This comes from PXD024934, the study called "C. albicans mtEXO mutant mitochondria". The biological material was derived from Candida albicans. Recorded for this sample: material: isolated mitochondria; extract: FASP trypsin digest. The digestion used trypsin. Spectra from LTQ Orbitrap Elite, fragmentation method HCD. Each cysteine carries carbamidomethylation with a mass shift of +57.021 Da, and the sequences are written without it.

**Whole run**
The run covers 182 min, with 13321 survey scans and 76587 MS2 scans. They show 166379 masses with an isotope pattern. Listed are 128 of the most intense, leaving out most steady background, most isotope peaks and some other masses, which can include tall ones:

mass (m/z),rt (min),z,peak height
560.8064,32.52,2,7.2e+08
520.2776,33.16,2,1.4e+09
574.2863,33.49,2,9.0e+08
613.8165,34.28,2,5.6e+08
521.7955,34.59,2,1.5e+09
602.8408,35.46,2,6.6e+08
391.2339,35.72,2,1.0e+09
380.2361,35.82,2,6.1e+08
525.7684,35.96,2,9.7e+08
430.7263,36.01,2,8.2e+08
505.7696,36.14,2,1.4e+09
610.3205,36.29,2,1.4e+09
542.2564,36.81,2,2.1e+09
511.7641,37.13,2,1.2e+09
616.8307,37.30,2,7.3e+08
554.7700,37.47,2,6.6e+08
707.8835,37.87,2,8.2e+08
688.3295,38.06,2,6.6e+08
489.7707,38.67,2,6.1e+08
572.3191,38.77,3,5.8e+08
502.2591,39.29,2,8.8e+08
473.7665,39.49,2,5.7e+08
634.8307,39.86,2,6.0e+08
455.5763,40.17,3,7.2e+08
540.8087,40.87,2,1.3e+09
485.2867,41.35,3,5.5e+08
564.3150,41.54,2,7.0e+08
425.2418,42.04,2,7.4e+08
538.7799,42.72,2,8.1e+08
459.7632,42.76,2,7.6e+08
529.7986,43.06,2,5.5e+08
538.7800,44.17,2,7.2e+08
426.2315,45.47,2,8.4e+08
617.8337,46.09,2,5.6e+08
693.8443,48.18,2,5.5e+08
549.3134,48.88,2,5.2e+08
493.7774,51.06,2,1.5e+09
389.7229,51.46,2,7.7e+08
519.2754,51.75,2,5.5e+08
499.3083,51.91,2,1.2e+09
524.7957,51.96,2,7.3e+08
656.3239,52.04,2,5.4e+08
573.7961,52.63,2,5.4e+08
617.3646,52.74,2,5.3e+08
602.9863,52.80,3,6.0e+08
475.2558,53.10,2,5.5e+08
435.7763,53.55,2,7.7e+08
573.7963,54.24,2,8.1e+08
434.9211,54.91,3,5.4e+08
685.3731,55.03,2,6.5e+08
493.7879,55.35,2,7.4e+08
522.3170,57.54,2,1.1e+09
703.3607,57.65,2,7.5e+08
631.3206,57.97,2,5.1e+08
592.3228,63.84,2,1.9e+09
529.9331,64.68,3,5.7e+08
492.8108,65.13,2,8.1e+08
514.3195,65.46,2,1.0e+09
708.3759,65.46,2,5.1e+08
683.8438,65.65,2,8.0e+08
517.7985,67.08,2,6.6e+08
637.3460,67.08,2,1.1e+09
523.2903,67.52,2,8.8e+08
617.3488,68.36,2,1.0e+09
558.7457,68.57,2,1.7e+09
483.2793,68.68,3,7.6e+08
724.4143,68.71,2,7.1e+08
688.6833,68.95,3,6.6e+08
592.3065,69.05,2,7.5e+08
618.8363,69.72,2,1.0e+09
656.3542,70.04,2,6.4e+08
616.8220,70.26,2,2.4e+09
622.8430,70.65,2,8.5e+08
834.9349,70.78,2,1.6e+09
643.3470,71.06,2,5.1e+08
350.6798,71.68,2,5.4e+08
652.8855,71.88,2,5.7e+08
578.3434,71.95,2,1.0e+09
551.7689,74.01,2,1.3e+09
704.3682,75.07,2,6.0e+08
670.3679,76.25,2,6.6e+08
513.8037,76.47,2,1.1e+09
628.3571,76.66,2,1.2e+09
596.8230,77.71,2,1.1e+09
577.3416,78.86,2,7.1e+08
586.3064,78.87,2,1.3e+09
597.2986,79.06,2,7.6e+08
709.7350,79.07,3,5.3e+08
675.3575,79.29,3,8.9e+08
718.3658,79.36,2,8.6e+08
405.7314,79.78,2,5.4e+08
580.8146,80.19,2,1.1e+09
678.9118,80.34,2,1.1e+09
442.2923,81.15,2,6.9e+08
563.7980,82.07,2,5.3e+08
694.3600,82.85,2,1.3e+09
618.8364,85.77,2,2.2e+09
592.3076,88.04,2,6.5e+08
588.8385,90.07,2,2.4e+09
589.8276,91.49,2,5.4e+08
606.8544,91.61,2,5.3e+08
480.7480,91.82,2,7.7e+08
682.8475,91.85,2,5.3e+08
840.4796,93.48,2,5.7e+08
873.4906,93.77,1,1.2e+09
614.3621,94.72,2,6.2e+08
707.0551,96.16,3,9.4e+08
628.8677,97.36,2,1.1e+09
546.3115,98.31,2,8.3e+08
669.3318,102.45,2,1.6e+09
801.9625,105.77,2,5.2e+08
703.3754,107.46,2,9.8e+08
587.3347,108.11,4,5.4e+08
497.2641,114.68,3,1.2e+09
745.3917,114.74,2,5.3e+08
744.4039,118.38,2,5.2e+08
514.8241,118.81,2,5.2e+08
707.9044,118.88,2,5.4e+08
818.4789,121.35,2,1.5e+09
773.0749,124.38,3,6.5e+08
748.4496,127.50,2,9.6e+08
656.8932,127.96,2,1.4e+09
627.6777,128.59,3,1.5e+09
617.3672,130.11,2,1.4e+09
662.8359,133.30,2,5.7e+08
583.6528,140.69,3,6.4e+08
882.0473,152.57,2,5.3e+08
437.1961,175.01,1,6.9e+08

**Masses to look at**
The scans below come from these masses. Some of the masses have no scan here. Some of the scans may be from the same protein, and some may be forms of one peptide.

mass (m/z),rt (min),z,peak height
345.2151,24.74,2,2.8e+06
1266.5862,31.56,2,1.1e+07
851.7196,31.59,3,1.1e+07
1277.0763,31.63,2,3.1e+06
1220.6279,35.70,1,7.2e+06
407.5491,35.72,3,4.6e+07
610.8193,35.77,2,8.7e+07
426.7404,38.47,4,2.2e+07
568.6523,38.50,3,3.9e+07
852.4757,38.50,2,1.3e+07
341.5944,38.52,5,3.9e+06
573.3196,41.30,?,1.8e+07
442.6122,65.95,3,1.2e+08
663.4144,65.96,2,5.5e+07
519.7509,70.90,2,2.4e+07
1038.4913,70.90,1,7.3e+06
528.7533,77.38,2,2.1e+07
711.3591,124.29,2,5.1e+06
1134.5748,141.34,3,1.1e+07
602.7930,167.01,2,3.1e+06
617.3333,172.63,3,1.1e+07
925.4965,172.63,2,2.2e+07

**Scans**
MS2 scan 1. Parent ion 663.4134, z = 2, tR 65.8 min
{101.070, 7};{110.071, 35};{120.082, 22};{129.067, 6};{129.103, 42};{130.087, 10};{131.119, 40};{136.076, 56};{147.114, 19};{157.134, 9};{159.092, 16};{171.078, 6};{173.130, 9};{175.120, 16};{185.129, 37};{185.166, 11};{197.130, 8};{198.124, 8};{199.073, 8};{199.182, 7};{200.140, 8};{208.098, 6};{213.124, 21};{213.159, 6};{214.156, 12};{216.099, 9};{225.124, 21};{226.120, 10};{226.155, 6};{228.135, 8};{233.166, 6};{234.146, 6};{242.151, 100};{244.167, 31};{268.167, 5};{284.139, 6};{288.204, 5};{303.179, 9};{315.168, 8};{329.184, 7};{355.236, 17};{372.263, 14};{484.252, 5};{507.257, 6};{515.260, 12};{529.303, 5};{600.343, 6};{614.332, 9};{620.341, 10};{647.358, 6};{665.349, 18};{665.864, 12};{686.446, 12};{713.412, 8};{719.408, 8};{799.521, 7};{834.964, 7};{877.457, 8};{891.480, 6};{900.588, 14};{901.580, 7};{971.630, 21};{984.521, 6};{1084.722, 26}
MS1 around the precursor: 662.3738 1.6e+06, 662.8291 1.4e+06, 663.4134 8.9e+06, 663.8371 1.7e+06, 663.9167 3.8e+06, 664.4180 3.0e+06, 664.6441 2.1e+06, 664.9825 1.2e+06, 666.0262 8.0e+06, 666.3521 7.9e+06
Sequence: LQLATITNVKPK, 0.90
Peak assignments: 147.114 (y1), 244.167 (y2), 372.263 (y3), 242.151 (b2), 355.236 (b3), 129.103 (y1-H2O), 130.087 (y1-NH3), 226.155 (y2-H2O), 225.124 (b2-NH3), 214.156 (a2), 315.168 (int(TNV)), 329.184 (int(ITN)), 101.070 (Imm-Q)

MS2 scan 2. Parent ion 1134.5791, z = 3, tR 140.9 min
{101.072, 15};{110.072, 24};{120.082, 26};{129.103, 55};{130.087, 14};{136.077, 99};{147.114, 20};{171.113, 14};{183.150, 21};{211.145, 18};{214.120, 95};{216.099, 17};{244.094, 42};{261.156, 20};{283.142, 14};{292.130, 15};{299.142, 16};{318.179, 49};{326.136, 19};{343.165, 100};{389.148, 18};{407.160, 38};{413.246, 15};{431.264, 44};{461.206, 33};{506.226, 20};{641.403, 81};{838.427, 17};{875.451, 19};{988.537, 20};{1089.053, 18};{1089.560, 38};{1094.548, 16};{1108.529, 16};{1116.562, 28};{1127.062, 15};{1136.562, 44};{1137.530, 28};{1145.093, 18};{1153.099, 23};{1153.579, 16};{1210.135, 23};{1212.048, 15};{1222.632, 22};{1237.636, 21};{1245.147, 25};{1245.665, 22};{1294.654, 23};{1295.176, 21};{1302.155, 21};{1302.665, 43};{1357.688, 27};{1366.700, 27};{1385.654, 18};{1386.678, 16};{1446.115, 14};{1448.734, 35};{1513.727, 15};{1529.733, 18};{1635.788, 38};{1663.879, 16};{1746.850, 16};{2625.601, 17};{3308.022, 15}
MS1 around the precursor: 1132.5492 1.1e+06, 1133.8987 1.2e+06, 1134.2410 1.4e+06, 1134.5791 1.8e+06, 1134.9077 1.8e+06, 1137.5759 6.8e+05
Sequence: VNEYYQNALQ[Deamidated]SDLLLHLYEHDAEPIIGNK via the M+1 peak, 0.45; VNEYYQN[Deamidated]ALQSDLLLHLYEHDAEPIIGNK via the M+1 peak, 0.35; VNEYYQNALQSDLLLHLYEHDAEPIIGNK via the M+2 peak, 0.05
A deamidated peptide is hard to tell from a heavier isotope of the unmodified one.
Peak assignments under the best match: 147.114 (y1), 261.156 (y2), 318.179 (y3), 431.264 (y4), 641.403 (y6), 1385.654 (y12), 1635.788 (y14), 1089.053 (y19^2+), 1153.579 (y20^2+), 1210.135 (y21^2+), 1245.665 (y22^2+), 1302.665 (y23^2+), 1366.700 (y24^2+), 1529.733 (y26^2+), 214.120 (b2), 343.165 (b3), 506.226 (b4), 129.103 (y1-H2O), 130.087 (y1-NH3), 1145.093 (y20-NH3^2+), 1357.688 (y24-H2O^2+), 326.136 (b3-NH3), 171.113 (int(IG)), 183.150 (int(PI-CO)), 211.145 (int(PI)), 216.099 (int(NE-CO)), 244.094 (int(NE)), 292.130 (int(YQ)), 389.148 (int(NEY-H2O)), 407.160 (int(NEY)), 101.072 (Imm-Q), 110.072 (Imm-H), 136.077 (Imm-Y), 1089.560 (y19^2+ M+1)

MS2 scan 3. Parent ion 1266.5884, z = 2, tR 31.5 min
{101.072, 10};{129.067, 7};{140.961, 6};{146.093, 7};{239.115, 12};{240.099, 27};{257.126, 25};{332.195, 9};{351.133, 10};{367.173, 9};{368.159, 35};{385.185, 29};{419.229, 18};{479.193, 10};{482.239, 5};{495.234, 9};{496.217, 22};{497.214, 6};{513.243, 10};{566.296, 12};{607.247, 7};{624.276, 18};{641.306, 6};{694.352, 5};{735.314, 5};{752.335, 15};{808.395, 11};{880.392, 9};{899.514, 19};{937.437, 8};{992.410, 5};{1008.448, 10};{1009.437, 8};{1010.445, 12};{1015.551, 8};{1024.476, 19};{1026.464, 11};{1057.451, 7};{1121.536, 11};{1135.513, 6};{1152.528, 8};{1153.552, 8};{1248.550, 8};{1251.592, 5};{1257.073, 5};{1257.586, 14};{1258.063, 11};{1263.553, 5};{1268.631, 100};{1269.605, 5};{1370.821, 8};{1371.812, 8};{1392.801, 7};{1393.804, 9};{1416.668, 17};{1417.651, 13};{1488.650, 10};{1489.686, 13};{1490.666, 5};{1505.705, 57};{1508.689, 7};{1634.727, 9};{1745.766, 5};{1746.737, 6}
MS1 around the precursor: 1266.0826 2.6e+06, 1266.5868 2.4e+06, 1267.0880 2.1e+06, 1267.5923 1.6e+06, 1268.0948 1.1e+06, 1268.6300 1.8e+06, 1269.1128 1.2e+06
Sequence: QQQQQQQEPQQQSENQFSGQK via the M+1 peak, 0.99
Peak assignments: 332.195 (y3), 419.229 (y4), 566.296 (y5), 694.352 (y6), 808.395 (y7), 937.437 (y8), 1024.476 (y9), 1152.528 (y10), 1505.705 (y13), 1634.727 (y14), 257.126 (b2), 385.185 (b3), 513.243 (b4), 641.306 (b5), 1026.464 (b8), 1251.592 (b10), 1135.513 (y10-NH3), 1263.553 (y11-NH3), 1488.650 (y13-NH3), 1745.766 (y15-NH3), 239.115 (b2-H2O), 240.099 (b2-NH3), 367.173 (b3-H2O), 368.159 (b3-NH3), 495.234 (b4-H2O), 496.217 (b4-NH3), 624.276 (b5-NH3), 752.335 (b6-NH3), 880.392 (b7-NH3), 1008.448 (b8-H2O), 1009.437 (b8-NH3), 1489.686 (b12-H2O), 1490.666 (b12-NH3), 101.072 (a1), 1257.073 (p-H2O^2+), 1257.586 (p-NH3^2+), 482.239 (int(PQQQ)), 1010.445 (b8-NH3 M+1)

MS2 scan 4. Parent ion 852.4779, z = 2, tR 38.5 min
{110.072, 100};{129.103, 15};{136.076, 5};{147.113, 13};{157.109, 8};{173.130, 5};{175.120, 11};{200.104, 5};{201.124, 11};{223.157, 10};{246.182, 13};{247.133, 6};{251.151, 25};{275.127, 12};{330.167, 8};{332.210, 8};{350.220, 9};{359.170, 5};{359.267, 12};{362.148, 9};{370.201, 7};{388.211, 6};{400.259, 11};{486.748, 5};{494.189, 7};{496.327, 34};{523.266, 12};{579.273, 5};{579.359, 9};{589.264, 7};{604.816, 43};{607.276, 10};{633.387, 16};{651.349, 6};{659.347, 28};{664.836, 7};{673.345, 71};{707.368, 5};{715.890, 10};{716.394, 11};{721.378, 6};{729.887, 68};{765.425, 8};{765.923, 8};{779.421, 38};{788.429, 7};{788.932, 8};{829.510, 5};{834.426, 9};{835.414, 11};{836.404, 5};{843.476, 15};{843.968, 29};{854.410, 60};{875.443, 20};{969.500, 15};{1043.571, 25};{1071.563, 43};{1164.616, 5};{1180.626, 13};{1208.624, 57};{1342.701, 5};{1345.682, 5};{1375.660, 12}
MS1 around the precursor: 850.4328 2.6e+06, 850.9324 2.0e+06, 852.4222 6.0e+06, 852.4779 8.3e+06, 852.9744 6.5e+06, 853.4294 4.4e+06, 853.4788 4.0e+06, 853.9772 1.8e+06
Sequence: RPGYSTVNPVHHLVK, 0.99
Peak assignments: 147.113 (y1), 246.182 (y2), 359.267 (y3), 496.327 (y4), 633.387 (y5), 829.510 (y7), 875.443 (b8), 486.748 (b9^2+), 1071.563 (b10), 1208.624 (b11), 604.816 (b11^2+), 1345.682 (b12), 673.345 (b12^2+), 729.887 (b13^2+), 779.421 (b14^2+), 129.103 (y1-H2O), 765.425 (y14-H2O^2+), 664.836 (b12-NH3^2+), 721.378 (b13-NH3^2+), 1043.571 (a10), 1180.626 (a11), 843.476 (p-H2O^2+), 843.968 (p-NH3^2+), 173.130 (int(TV-CO)), 201.124 (int(TV)), 223.157 (int(HL-CO)), 247.133 (int(HH-CO)), 251.151 (int(HL)), 275.127 (int(HH)), 350.220 (int(HLV)), 388.211 (int(HHL)), 110.072 (Imm-H), 136.076 (Imm-Y), 765.923 (y14-H2O^2+ M+1)

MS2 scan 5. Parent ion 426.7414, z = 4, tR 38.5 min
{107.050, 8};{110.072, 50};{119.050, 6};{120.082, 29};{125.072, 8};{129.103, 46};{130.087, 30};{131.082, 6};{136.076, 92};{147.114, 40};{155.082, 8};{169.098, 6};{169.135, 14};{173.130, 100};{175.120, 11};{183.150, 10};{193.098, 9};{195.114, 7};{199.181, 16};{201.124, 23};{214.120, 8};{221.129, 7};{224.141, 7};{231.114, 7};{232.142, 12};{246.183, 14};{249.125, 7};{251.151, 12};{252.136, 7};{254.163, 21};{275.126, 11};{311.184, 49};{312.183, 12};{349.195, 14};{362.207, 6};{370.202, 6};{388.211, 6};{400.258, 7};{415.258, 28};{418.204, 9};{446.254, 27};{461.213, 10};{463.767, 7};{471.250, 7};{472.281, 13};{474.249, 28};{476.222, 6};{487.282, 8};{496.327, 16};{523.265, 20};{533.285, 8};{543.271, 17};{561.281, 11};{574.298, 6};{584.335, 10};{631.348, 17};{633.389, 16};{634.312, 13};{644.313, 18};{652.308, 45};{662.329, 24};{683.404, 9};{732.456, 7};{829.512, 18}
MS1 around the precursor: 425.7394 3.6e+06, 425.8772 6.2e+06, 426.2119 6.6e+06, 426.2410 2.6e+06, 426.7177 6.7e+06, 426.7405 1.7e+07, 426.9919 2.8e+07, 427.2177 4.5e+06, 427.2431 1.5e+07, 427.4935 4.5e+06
The same neutral mass as scan 4, at another charge and at about the same time. Shared peaks include that scan's y1, y2, y4, y5 and y7.
Sequence: RPGYSTVNPVHHLVK, 0.99
Peak assignments: 147.114 (y1), 246.183 (y2), 496.327 (y4), 633.389 (y5), 732.456 (y6), 829.512 (y7), 415.258 (y7^2+), 472.281 (y8^2+), 349.195 (y12^4+), 254.163 (b2), 311.184 (b3), 474.249 (b4), 561.281 (b5), 662.329 (b6), 129.103 (y1-H2O), 130.087 (y1-NH3), 463.767 (y8-NH3^2+), 543.271 (b5-H2O), 644.313 (b6-H2O), 446.254 (a4), 533.285 (a5), 155.082 (int(PG)), 173.130 (int(TV-CO)), 201.124 (int(TV)), 214.120 (int(VN)), 251.151 (int(HL)), 275.126 (int(HH)), 388.211 (int(HHL)), 471.250 (int(PVHH)), 487.282 (int(VHHL)), 584.335 (int(PVHHL)), 683.404 (int(PVHHLV)), 110.072 (Imm-H), 136.076 (Imm-Y)

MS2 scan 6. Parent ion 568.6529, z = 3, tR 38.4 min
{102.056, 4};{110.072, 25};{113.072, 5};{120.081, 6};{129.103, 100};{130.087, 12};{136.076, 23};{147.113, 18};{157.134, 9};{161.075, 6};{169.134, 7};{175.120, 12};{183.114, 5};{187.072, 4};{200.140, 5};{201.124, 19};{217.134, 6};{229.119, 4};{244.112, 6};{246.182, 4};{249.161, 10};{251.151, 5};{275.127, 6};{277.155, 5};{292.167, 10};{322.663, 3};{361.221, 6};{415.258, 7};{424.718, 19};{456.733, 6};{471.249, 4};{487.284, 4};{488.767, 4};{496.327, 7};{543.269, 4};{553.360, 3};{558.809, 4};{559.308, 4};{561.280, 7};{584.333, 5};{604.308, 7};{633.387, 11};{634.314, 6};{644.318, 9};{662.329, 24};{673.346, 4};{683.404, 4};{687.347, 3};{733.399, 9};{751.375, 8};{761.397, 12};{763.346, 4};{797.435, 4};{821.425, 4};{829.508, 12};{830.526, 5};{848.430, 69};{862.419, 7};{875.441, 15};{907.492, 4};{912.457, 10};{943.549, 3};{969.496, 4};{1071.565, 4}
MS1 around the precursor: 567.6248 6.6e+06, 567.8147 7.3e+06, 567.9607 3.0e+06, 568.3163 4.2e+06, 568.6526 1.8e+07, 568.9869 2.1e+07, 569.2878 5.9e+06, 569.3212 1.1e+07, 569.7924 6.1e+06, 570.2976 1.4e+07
Same neutral mass as scan 5, at another charge and at about the same time. Recurring here: that scan's b5, b6, y1, y2, y4, y5, y7 and y7^2+.
Sequence: RPGYSTVNPVHHLVK, 0.99
Peak assignments: 147.113 (y1), 246.182 (y2), 496.327 (y4), 633.387 (y5), 829.508 (y7), 415.258 (y7^2+), 943.549 (y8), 561.280 (b5), 662.329 (b6), 761.397 (b7), 875.441 (b8), 1071.565 (b10), 673.346 (b12^2+), 129.103 (y1-H2O), 130.087 (y1-NH3), 543.269 (b5-H2O), 644.318 (b6-H2O), 322.663 (b6-H2O^2+), 733.399 (a7), 471.249 (int(PVHH)), 584.333 (int(PVHHL)), 683.404 (int(PVHHLV)), 110.072 (Imm-H), 136.076 (Imm-Y)

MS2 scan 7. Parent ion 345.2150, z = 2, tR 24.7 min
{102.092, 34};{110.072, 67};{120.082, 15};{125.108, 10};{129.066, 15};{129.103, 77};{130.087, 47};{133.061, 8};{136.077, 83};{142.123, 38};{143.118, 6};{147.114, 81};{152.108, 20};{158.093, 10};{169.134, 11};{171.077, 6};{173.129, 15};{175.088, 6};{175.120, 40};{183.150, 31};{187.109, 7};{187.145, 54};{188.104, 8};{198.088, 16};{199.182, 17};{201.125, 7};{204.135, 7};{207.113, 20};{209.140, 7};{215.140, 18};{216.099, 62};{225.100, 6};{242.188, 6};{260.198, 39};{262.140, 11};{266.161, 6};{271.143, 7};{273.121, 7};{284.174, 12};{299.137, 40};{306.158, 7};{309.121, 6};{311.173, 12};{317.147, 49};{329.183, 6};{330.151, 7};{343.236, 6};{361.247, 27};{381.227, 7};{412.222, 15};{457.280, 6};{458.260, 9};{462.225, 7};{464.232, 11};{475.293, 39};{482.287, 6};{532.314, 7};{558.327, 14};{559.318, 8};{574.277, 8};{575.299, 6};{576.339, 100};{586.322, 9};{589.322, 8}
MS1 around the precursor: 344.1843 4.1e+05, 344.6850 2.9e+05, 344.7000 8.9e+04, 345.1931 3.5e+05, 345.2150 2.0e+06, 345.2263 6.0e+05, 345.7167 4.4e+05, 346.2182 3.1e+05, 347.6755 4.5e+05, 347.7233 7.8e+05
Sequence: none found

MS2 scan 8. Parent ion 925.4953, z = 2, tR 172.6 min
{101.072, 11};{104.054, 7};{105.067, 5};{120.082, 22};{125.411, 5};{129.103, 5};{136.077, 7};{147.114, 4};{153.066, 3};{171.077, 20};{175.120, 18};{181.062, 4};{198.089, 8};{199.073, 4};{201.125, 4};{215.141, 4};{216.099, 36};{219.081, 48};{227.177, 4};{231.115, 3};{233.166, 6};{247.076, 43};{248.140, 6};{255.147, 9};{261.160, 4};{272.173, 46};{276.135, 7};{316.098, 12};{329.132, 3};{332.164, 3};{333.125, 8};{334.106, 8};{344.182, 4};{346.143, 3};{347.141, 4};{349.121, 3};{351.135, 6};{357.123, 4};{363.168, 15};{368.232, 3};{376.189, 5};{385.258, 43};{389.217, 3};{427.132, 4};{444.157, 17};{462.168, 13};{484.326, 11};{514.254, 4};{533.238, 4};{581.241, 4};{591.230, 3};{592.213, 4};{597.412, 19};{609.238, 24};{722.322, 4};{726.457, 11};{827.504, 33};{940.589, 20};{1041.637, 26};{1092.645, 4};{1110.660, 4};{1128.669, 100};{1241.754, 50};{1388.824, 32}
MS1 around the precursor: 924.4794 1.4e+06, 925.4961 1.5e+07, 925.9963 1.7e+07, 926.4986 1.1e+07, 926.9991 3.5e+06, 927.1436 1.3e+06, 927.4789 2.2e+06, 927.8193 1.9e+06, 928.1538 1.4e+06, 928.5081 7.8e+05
Sequence: DMSQFISTLTELVLPR, 0.99
Peak assignments: 175.120 (y1), 272.173 (y2), 385.258 (y3), 484.326 (y4), 597.412 (y5), 726.457 (y6), 827.504 (y7), 940.589 (y8), 1041.637 (y9), 1128.669 (y10), 1241.754 (y11), 1388.824 (y12), 247.076 (b2), 334.106 (b3), 462.168 (b4), 609.238 (b5), 722.322 (b6), 255.147 (y2-NH3), 368.232 (y3-NH3), 1110.660 (y10-H2O), 316.098 (b3-H2O), 444.157 (b4-H2O), 591.230 (b5-H2O), 592.213 (b5-NH3), 219.081 (a2), 581.241 (a5), 198.089 (int(SQ-H2O)), 201.125 (int(IS)), 215.141 (int(TL)), 216.099 (int(SQ)), 233.166 (int(FI-CO)), 248.140 (int(QF-CO)), 261.160 (int(FI)), 276.135 (int(QF)), 329.132 (int(MSQ-H2O)), 344.182 (int(LTE)), 347.141 (int(MSQ)), 363.168 (int(SQF)), 101.072 (Imm-Q), 104.054 (Imm-M), 120.082 (Imm-F)

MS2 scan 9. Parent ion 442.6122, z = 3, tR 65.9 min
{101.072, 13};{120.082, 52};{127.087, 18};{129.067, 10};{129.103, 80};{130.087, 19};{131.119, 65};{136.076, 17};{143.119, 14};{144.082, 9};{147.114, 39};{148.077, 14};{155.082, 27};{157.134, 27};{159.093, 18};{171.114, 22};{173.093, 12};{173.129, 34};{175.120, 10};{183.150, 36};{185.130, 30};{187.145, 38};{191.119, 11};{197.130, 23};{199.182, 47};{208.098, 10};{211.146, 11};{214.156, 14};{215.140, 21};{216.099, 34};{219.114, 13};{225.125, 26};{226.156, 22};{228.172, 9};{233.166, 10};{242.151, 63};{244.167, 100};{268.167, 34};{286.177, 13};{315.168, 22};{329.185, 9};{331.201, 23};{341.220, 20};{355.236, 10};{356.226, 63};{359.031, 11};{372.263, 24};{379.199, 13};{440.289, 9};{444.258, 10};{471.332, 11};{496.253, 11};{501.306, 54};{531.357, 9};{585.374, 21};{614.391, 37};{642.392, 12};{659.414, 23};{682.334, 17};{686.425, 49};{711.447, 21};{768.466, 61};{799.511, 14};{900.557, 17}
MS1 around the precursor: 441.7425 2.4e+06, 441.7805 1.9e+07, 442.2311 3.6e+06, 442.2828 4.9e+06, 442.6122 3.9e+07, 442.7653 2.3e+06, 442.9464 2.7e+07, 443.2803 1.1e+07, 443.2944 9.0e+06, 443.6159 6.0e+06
The same neutral mass as scan 1, at another charge and at about the same time. Shared peaks include that scan's b2, b3, y1, y2 and y3.
Sequence: LQLATITNVKPK, 0.99
Peak assignments: 147.114 (y1), 244.167 (y2), 372.263 (y3), 471.332 (y4), 585.374 (y5), 686.425 (y6), 799.511 (y7), 900.557 (y8), 242.151 (b2), 355.236 (b3), 129.103 (y1-H2O), 130.087 (y1-NH3), 226.156 (y2-H2O), 225.125 (b2-NH3), 214.156 (a2), 268.167 (int(LAT-H2O)), 286.177 (int(LAT)), 315.168 (int(TNV)), 329.185 (int(ITN)), 101.072 (Imm-Q)

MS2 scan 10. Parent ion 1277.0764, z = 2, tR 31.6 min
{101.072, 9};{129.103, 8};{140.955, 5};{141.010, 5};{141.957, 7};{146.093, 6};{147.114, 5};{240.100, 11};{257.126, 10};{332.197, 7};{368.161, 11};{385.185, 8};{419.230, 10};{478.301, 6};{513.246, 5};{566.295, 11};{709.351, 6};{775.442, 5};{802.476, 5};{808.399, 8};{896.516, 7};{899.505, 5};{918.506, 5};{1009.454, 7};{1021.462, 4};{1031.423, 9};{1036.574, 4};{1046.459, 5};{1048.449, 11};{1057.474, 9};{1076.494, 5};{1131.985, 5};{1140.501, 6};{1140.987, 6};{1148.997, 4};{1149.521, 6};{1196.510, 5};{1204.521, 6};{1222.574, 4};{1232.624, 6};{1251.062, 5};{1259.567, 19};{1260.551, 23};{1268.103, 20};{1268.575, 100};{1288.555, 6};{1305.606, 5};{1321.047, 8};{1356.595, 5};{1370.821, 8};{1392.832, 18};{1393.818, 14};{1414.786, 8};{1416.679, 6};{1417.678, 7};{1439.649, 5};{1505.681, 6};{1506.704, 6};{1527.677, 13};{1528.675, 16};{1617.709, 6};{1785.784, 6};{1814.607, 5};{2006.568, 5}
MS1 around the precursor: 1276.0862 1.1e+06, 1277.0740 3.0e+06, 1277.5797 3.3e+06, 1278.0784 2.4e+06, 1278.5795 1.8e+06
Sequence: QQQQQQQEPQQQSENQFSGQK plus a sodium ion in place of a proton (+21.982 Da), site not determined, 0.90
Peak assignments: 147.114 (y1), 332.197 (y3), 419.230 (y4), 566.295 (y5), 808.399 (y7), 1046.459 (y9), 1527.677 (y13), 257.126 (b2), 385.185 (b3), 513.246 (b4), 129.103 (y1-H2O), 1140.501 (y19-NH3^2+), 1204.521 (y20-NH3^2+), 240.100 (b2-NH3), 368.161 (b3-NH3), 1009.454 (b8-NH3), 101.072 (a1), 1268.575 (p-NH3^2+), 1528.675 (y13 M+1)

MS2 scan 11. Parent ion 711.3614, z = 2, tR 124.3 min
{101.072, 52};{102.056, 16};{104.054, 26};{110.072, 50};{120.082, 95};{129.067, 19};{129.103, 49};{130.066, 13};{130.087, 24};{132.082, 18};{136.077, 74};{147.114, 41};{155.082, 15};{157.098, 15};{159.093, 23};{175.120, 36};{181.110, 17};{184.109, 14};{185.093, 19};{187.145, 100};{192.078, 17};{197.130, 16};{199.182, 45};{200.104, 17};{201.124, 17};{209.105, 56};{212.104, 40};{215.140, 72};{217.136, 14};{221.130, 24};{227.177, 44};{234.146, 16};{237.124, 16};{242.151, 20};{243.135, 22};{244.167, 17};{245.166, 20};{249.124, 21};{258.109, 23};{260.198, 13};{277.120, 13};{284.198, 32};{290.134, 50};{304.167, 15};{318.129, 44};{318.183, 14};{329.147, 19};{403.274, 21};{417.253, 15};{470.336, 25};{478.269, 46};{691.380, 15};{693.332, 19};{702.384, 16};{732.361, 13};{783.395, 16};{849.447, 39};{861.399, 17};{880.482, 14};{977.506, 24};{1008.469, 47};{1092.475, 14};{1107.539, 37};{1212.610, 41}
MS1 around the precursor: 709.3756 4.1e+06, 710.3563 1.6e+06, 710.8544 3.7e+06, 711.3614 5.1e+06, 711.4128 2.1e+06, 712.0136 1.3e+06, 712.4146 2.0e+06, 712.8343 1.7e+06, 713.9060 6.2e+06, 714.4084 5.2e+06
Sequence: TLLSCYGFPFSK via the M+2 peak, 0.85
Peak assignments: 147.114 (y1), 234.146 (y2), 478.269 (y4), 215.140 (b2), 129.103 (y1-H2O), 130.087 (y1-NH3), 197.130 (b2-H2O), 187.145 (a2), 120.082 (Imm-F), 136.077 (Imm-Y)

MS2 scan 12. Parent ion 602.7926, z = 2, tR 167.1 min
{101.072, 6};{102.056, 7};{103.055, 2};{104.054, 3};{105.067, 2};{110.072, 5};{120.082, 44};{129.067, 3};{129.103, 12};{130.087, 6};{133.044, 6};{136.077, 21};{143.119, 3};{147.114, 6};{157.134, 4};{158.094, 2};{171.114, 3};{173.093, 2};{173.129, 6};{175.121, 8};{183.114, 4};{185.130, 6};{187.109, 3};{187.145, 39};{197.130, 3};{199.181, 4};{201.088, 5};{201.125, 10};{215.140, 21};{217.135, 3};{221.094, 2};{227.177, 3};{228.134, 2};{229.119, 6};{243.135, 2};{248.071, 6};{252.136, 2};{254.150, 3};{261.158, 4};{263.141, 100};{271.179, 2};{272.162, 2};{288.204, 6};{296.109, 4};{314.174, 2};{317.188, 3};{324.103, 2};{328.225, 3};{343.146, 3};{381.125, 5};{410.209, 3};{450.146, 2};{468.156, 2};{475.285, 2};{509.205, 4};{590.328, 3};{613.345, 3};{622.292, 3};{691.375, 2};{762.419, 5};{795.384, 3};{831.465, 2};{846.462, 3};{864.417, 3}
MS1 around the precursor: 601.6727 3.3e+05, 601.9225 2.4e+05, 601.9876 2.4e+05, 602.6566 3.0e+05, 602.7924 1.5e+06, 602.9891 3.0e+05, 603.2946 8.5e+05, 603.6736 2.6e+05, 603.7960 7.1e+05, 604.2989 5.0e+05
Sequence: TLLSCYGFPF, 0.25
Peak assignments: 263.141 (y2), 410.209 (y3), 215.140 (b2), 328.225 (b3), 197.130 (b2-H2O), 187.145 (a2), 173.129 (int(LS-CO)), 183.114 (int(LS-H2O)), 199.181 (int(LL-CO)), 201.125 (int(LS)), 221.094 (int(YG)), 227.177 (int(LL)), 248.071 (int(SC)), 296.109 (int(CY-CO)), 324.103 (int(CY)), 381.125 (int(CYG)), 468.156 (int(SCYG)), 120.082 (Imm-F), 133.044 (Imm-C(cam)), 136.077 (Imm-Y)

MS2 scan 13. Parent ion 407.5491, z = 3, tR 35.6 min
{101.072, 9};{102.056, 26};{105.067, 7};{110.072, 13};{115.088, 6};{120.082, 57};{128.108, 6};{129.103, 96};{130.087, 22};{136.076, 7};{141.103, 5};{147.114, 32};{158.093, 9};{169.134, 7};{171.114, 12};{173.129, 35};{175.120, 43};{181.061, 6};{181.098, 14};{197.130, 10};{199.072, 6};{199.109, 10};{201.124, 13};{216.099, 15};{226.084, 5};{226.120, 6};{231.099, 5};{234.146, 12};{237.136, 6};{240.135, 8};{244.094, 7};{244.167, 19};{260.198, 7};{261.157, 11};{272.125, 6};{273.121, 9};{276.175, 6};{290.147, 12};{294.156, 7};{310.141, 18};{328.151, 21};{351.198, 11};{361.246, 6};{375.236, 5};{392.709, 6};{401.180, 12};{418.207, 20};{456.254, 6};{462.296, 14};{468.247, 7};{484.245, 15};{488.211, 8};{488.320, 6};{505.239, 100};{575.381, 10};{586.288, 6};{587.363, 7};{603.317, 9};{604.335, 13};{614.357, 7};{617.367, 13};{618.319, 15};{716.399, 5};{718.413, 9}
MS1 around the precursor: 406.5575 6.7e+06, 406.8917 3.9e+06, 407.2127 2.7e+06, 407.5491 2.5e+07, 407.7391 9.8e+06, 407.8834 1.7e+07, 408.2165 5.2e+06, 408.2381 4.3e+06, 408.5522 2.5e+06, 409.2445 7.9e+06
Sequence: FKPTEISQDR, 0.98
Peak assignments: 175.120 (y1), 290.147 (y2), 418.207 (y3), 505.239 (y4), 618.319 (y5), 276.175 (b2), 603.317 (b5), 716.399 (b6), 158.093 (y1-NH3), 273.121 (y2-NH3), 401.180 (y3-NH3), 488.211 (y4-NH3), 586.288 (b5-NH3), 310.141 (int(PTE-H2O)), 328.151 (int(PTE)), 101.072 (Imm-Q), 102.056 (Imm-E), 120.082 (Imm-F)

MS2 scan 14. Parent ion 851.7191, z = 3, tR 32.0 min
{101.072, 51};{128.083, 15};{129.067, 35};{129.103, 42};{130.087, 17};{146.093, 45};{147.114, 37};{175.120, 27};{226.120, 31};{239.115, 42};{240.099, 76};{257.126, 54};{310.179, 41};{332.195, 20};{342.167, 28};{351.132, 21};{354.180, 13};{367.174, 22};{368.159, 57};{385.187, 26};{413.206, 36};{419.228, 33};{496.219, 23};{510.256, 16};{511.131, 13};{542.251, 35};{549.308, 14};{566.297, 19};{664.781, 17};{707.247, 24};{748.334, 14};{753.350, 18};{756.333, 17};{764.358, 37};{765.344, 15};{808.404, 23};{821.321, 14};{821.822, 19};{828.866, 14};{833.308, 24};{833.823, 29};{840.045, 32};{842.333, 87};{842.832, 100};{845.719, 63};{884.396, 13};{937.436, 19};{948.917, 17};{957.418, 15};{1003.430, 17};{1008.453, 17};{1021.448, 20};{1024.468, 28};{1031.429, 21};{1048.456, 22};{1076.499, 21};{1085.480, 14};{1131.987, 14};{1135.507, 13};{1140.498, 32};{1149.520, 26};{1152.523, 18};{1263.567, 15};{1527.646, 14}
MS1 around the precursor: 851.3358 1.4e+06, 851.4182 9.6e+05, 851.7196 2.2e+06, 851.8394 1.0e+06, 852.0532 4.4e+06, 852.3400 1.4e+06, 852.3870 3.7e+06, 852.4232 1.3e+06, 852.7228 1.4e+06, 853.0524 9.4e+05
Same neutral mass as scan 10, in a different charge state and at about the same time. A modification may sit on another residue here, which would move the fragments between the two sites. Recurring here: that scan's b2, b3, y1, y3, y4, y5 and y7.
Sequence: QQQQQQQEPQQQSENQFSGQK + a sodium ion in place of a proton (+21.982 Da) (site open), 0.90
Peak assignments: 147.114 (y1), 332.195 (y3), 419.228 (y4), 566.297 (y5), 808.404 (y7), 937.436 (y8), 1024.468 (y9), 1152.523 (y10), 753.350 (y13^2+), 828.866 (y14^2+), 257.126 (b2), 385.187 (b3), 1048.456 (b8), 129.103 (y1-H2O), 130.087 (y1-NH3), 1135.507 (y10-NH3), 1263.567 (y11-NH3), 884.396 (y15-NH3^2+), 1140.498 (y19-NH3^2+), 239.115 (b2-H2O), 240.099 (b2-NH3), 367.174 (b3-H2O), 368.159 (b3-NH3), 496.219 (b4-NH3), 1031.429 (b8-NH3), 101.072 (a1), 845.719 (p-H2O^3+), 226.120 (int(PQ)), 354.180 (int(PQQ))

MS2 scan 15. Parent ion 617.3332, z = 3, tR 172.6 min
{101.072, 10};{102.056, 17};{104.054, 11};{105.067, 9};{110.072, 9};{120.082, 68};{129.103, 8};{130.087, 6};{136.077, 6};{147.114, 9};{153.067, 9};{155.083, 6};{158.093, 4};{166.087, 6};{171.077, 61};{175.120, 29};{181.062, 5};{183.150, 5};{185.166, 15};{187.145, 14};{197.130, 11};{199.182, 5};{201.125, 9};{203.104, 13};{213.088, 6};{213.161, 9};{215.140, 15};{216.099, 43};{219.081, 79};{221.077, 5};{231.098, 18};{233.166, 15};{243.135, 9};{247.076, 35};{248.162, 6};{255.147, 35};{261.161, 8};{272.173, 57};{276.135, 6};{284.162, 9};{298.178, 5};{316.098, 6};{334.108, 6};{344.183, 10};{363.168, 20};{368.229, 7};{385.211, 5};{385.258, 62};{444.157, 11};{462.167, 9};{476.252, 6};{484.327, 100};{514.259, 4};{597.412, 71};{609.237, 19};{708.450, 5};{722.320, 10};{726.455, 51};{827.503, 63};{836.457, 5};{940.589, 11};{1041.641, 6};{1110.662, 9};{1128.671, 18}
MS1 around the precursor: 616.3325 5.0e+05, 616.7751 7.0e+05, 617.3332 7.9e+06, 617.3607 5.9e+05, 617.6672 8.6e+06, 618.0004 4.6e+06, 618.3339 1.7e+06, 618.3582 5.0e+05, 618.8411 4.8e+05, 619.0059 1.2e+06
Same neutral mass as scan 8, at another charge and at about the same time. Shared peaks include scan 8's y3, y4, y5, y6, y7, y8, y9 and y10.
Sequence: DMSQFISTLTELVLPR, 0.99
Peak assignments: 175.120 (y1), 272.173 (y2), 385.258 (y3), 484.327 (y4), 597.412 (y5), 726.455 (y6), 827.503 (y7), 940.589 (y8), 1041.641 (y9), 1128.671 (y10), 247.076 (b2), 334.108 (b3), 462.167 (b4), 609.237 (b5), 722.320 (b6), 158.093 (y1-NH3), 255.147 (y2-NH3), 368.229 (y3-NH3), 708.450 (y6-H2O), 1110.662 (y10-H2O), 316.098 (b3-H2O), 444.157 (b4-H2O), 219.081 (a2), 185.166 (int(LV-CO)), 187.145 (int(TL-CO)), 197.130 (int(TL-H2O)), 201.125 (int(IS)), 203.104 (int(TE-CO)), 213.088 (int(TE-H2O)), 213.161 (int(LV)), 215.140 (int(TL)), 216.099 (int(SQ)), 231.098 (int(TE)), 233.166 (int(FI-CO)), 243.135 (int(EL)), 261.161 (int(FI)), 276.135 (int(QF)), 344.183 (int(LTE)), 363.168 (int(SQF)), 476.252 (int(SQFI)), 101.072 (Imm-Q), 102.056 (Imm-E), 104.054 (Imm-M), 120.082 (Imm-F)

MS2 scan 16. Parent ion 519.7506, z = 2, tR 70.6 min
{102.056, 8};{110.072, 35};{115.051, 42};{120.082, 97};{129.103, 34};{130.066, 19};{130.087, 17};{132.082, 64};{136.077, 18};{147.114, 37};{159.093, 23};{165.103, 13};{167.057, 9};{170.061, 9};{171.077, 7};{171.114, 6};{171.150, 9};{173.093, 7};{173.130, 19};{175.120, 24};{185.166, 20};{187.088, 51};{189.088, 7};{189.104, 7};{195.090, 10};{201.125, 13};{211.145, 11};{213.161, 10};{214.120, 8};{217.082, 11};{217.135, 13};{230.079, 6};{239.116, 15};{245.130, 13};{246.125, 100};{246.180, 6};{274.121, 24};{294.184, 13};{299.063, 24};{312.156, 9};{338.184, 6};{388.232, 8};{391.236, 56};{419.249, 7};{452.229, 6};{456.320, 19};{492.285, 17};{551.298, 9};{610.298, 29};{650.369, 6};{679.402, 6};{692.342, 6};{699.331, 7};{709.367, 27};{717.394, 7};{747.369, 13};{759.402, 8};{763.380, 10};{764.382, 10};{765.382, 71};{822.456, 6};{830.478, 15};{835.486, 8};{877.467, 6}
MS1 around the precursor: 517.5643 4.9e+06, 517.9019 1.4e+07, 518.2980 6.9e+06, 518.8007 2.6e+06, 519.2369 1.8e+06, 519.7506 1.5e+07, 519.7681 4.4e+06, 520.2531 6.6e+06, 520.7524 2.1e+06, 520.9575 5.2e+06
Sequence: SWGTDTPFK, 0.99
Peak assignments: 147.114 (y1), 294.184 (y2), 391.236 (y3), 492.285 (y4), 765.382 (y7), 274.121 (b2), 129.103 (y1-H2O), 130.087 (y1-NH3), 747.369 (y7-H2O), 246.125 (a2), 120.082 (Imm-F), 159.093 (Imm-W)

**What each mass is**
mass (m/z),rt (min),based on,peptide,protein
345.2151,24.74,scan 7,unknown,-
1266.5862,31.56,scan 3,QQQQQQQEPQQQSENQFSGQK via the M+1 peak,RAS1
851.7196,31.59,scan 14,"QQQQQQQEPQQQSENQFSGQK plus a sodium ion in place of a proton (+21.982 Da), site not determined",RAS1
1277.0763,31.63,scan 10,QQQQQQQEPQQQSENQFSGQK with a sodium ion in place of a proton (+21.982 Da); the site is not settled,RAS1
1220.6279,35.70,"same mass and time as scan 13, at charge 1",FKPTEISQDR,Large ribosomal subunit protein uL5m (A0A1D8PHY2)
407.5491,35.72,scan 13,FKPTEISQDR,Large ribosomal subunit protein uL5m (A0A1D8PHY2)
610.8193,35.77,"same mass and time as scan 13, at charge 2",FKPTEISQDR,Large ribosomal subunit protein uL5m (A0A1D8PHY2)
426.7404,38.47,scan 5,RPGYSTVNPVHHLVK,Large ribosomal subunit protein uL5m (A0A1D8PHY2)
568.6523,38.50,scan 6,RPGYSTVNPVHHLVK,Large ribosomal subunit protein uL5m (A0A1D8PHY2)
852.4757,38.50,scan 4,RPGYSTVNPVHHLVK,Large ribosomal subunit protein uL5m (A0A1D8PHY2)
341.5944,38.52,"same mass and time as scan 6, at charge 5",RPGYSTVNPVHHLVK,Large ribosomal subunit protein uL5m (A0A1D8PHY2)
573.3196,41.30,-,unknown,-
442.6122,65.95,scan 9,LQLATITNVKPK,Large ribosomal subunit protein uL5m (A0A1D8PHY2)
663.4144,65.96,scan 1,LQLATITNVKPK,Large ribosomal subunit protein uL5m (A0A1D8PHY2)
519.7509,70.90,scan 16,SWGTDTPFK,Large ribosomal subunit protein uL5m (A0A1D8PHY2)
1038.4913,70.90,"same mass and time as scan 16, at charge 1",SWGTDTPFK,Large ribosomal subunit protein uL5m (A0A1D8PHY2)
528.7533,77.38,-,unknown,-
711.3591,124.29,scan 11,TLLSCYGFPFSK via the M+2 peak,Large ribosomal subunit protein uL5m (A0A1D8PHY2)
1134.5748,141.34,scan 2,VNEYYQNALQ[Deamidated]SDLLLHLYEHDAEPIIGNK via the M+1 peak (uncertain),Large ribosomal subunit protein uL5m (A0A1D8PHY2)
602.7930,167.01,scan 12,TLLSCYGFPF (only a guess),"Large ribosomal subunit protein uL5m (A0A1D8PHY2), if the peptide is right"
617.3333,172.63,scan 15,DMSQFISTLTELVLPR,Large ribosomal subunit protein uL5m (A0A1D8PHY2)
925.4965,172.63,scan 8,DMSQFISTLTELVLPR,Large ribosomal subunit protein uL5m (A0A1D8PHY2)

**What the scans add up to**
- Scans 1, 2, 4, 5, 6, 8, 9, 11, 13, 15 and 16: 7 peptides of Large ribosomal subunit protein uL5m (CAALFM_C207680WA, A0A1D8PHY2). These scans cover residues 17-31, 56-94, 97-105, 158-169, 198-213 and 275-286 of its 287 residues. Scan 12 may belong here too.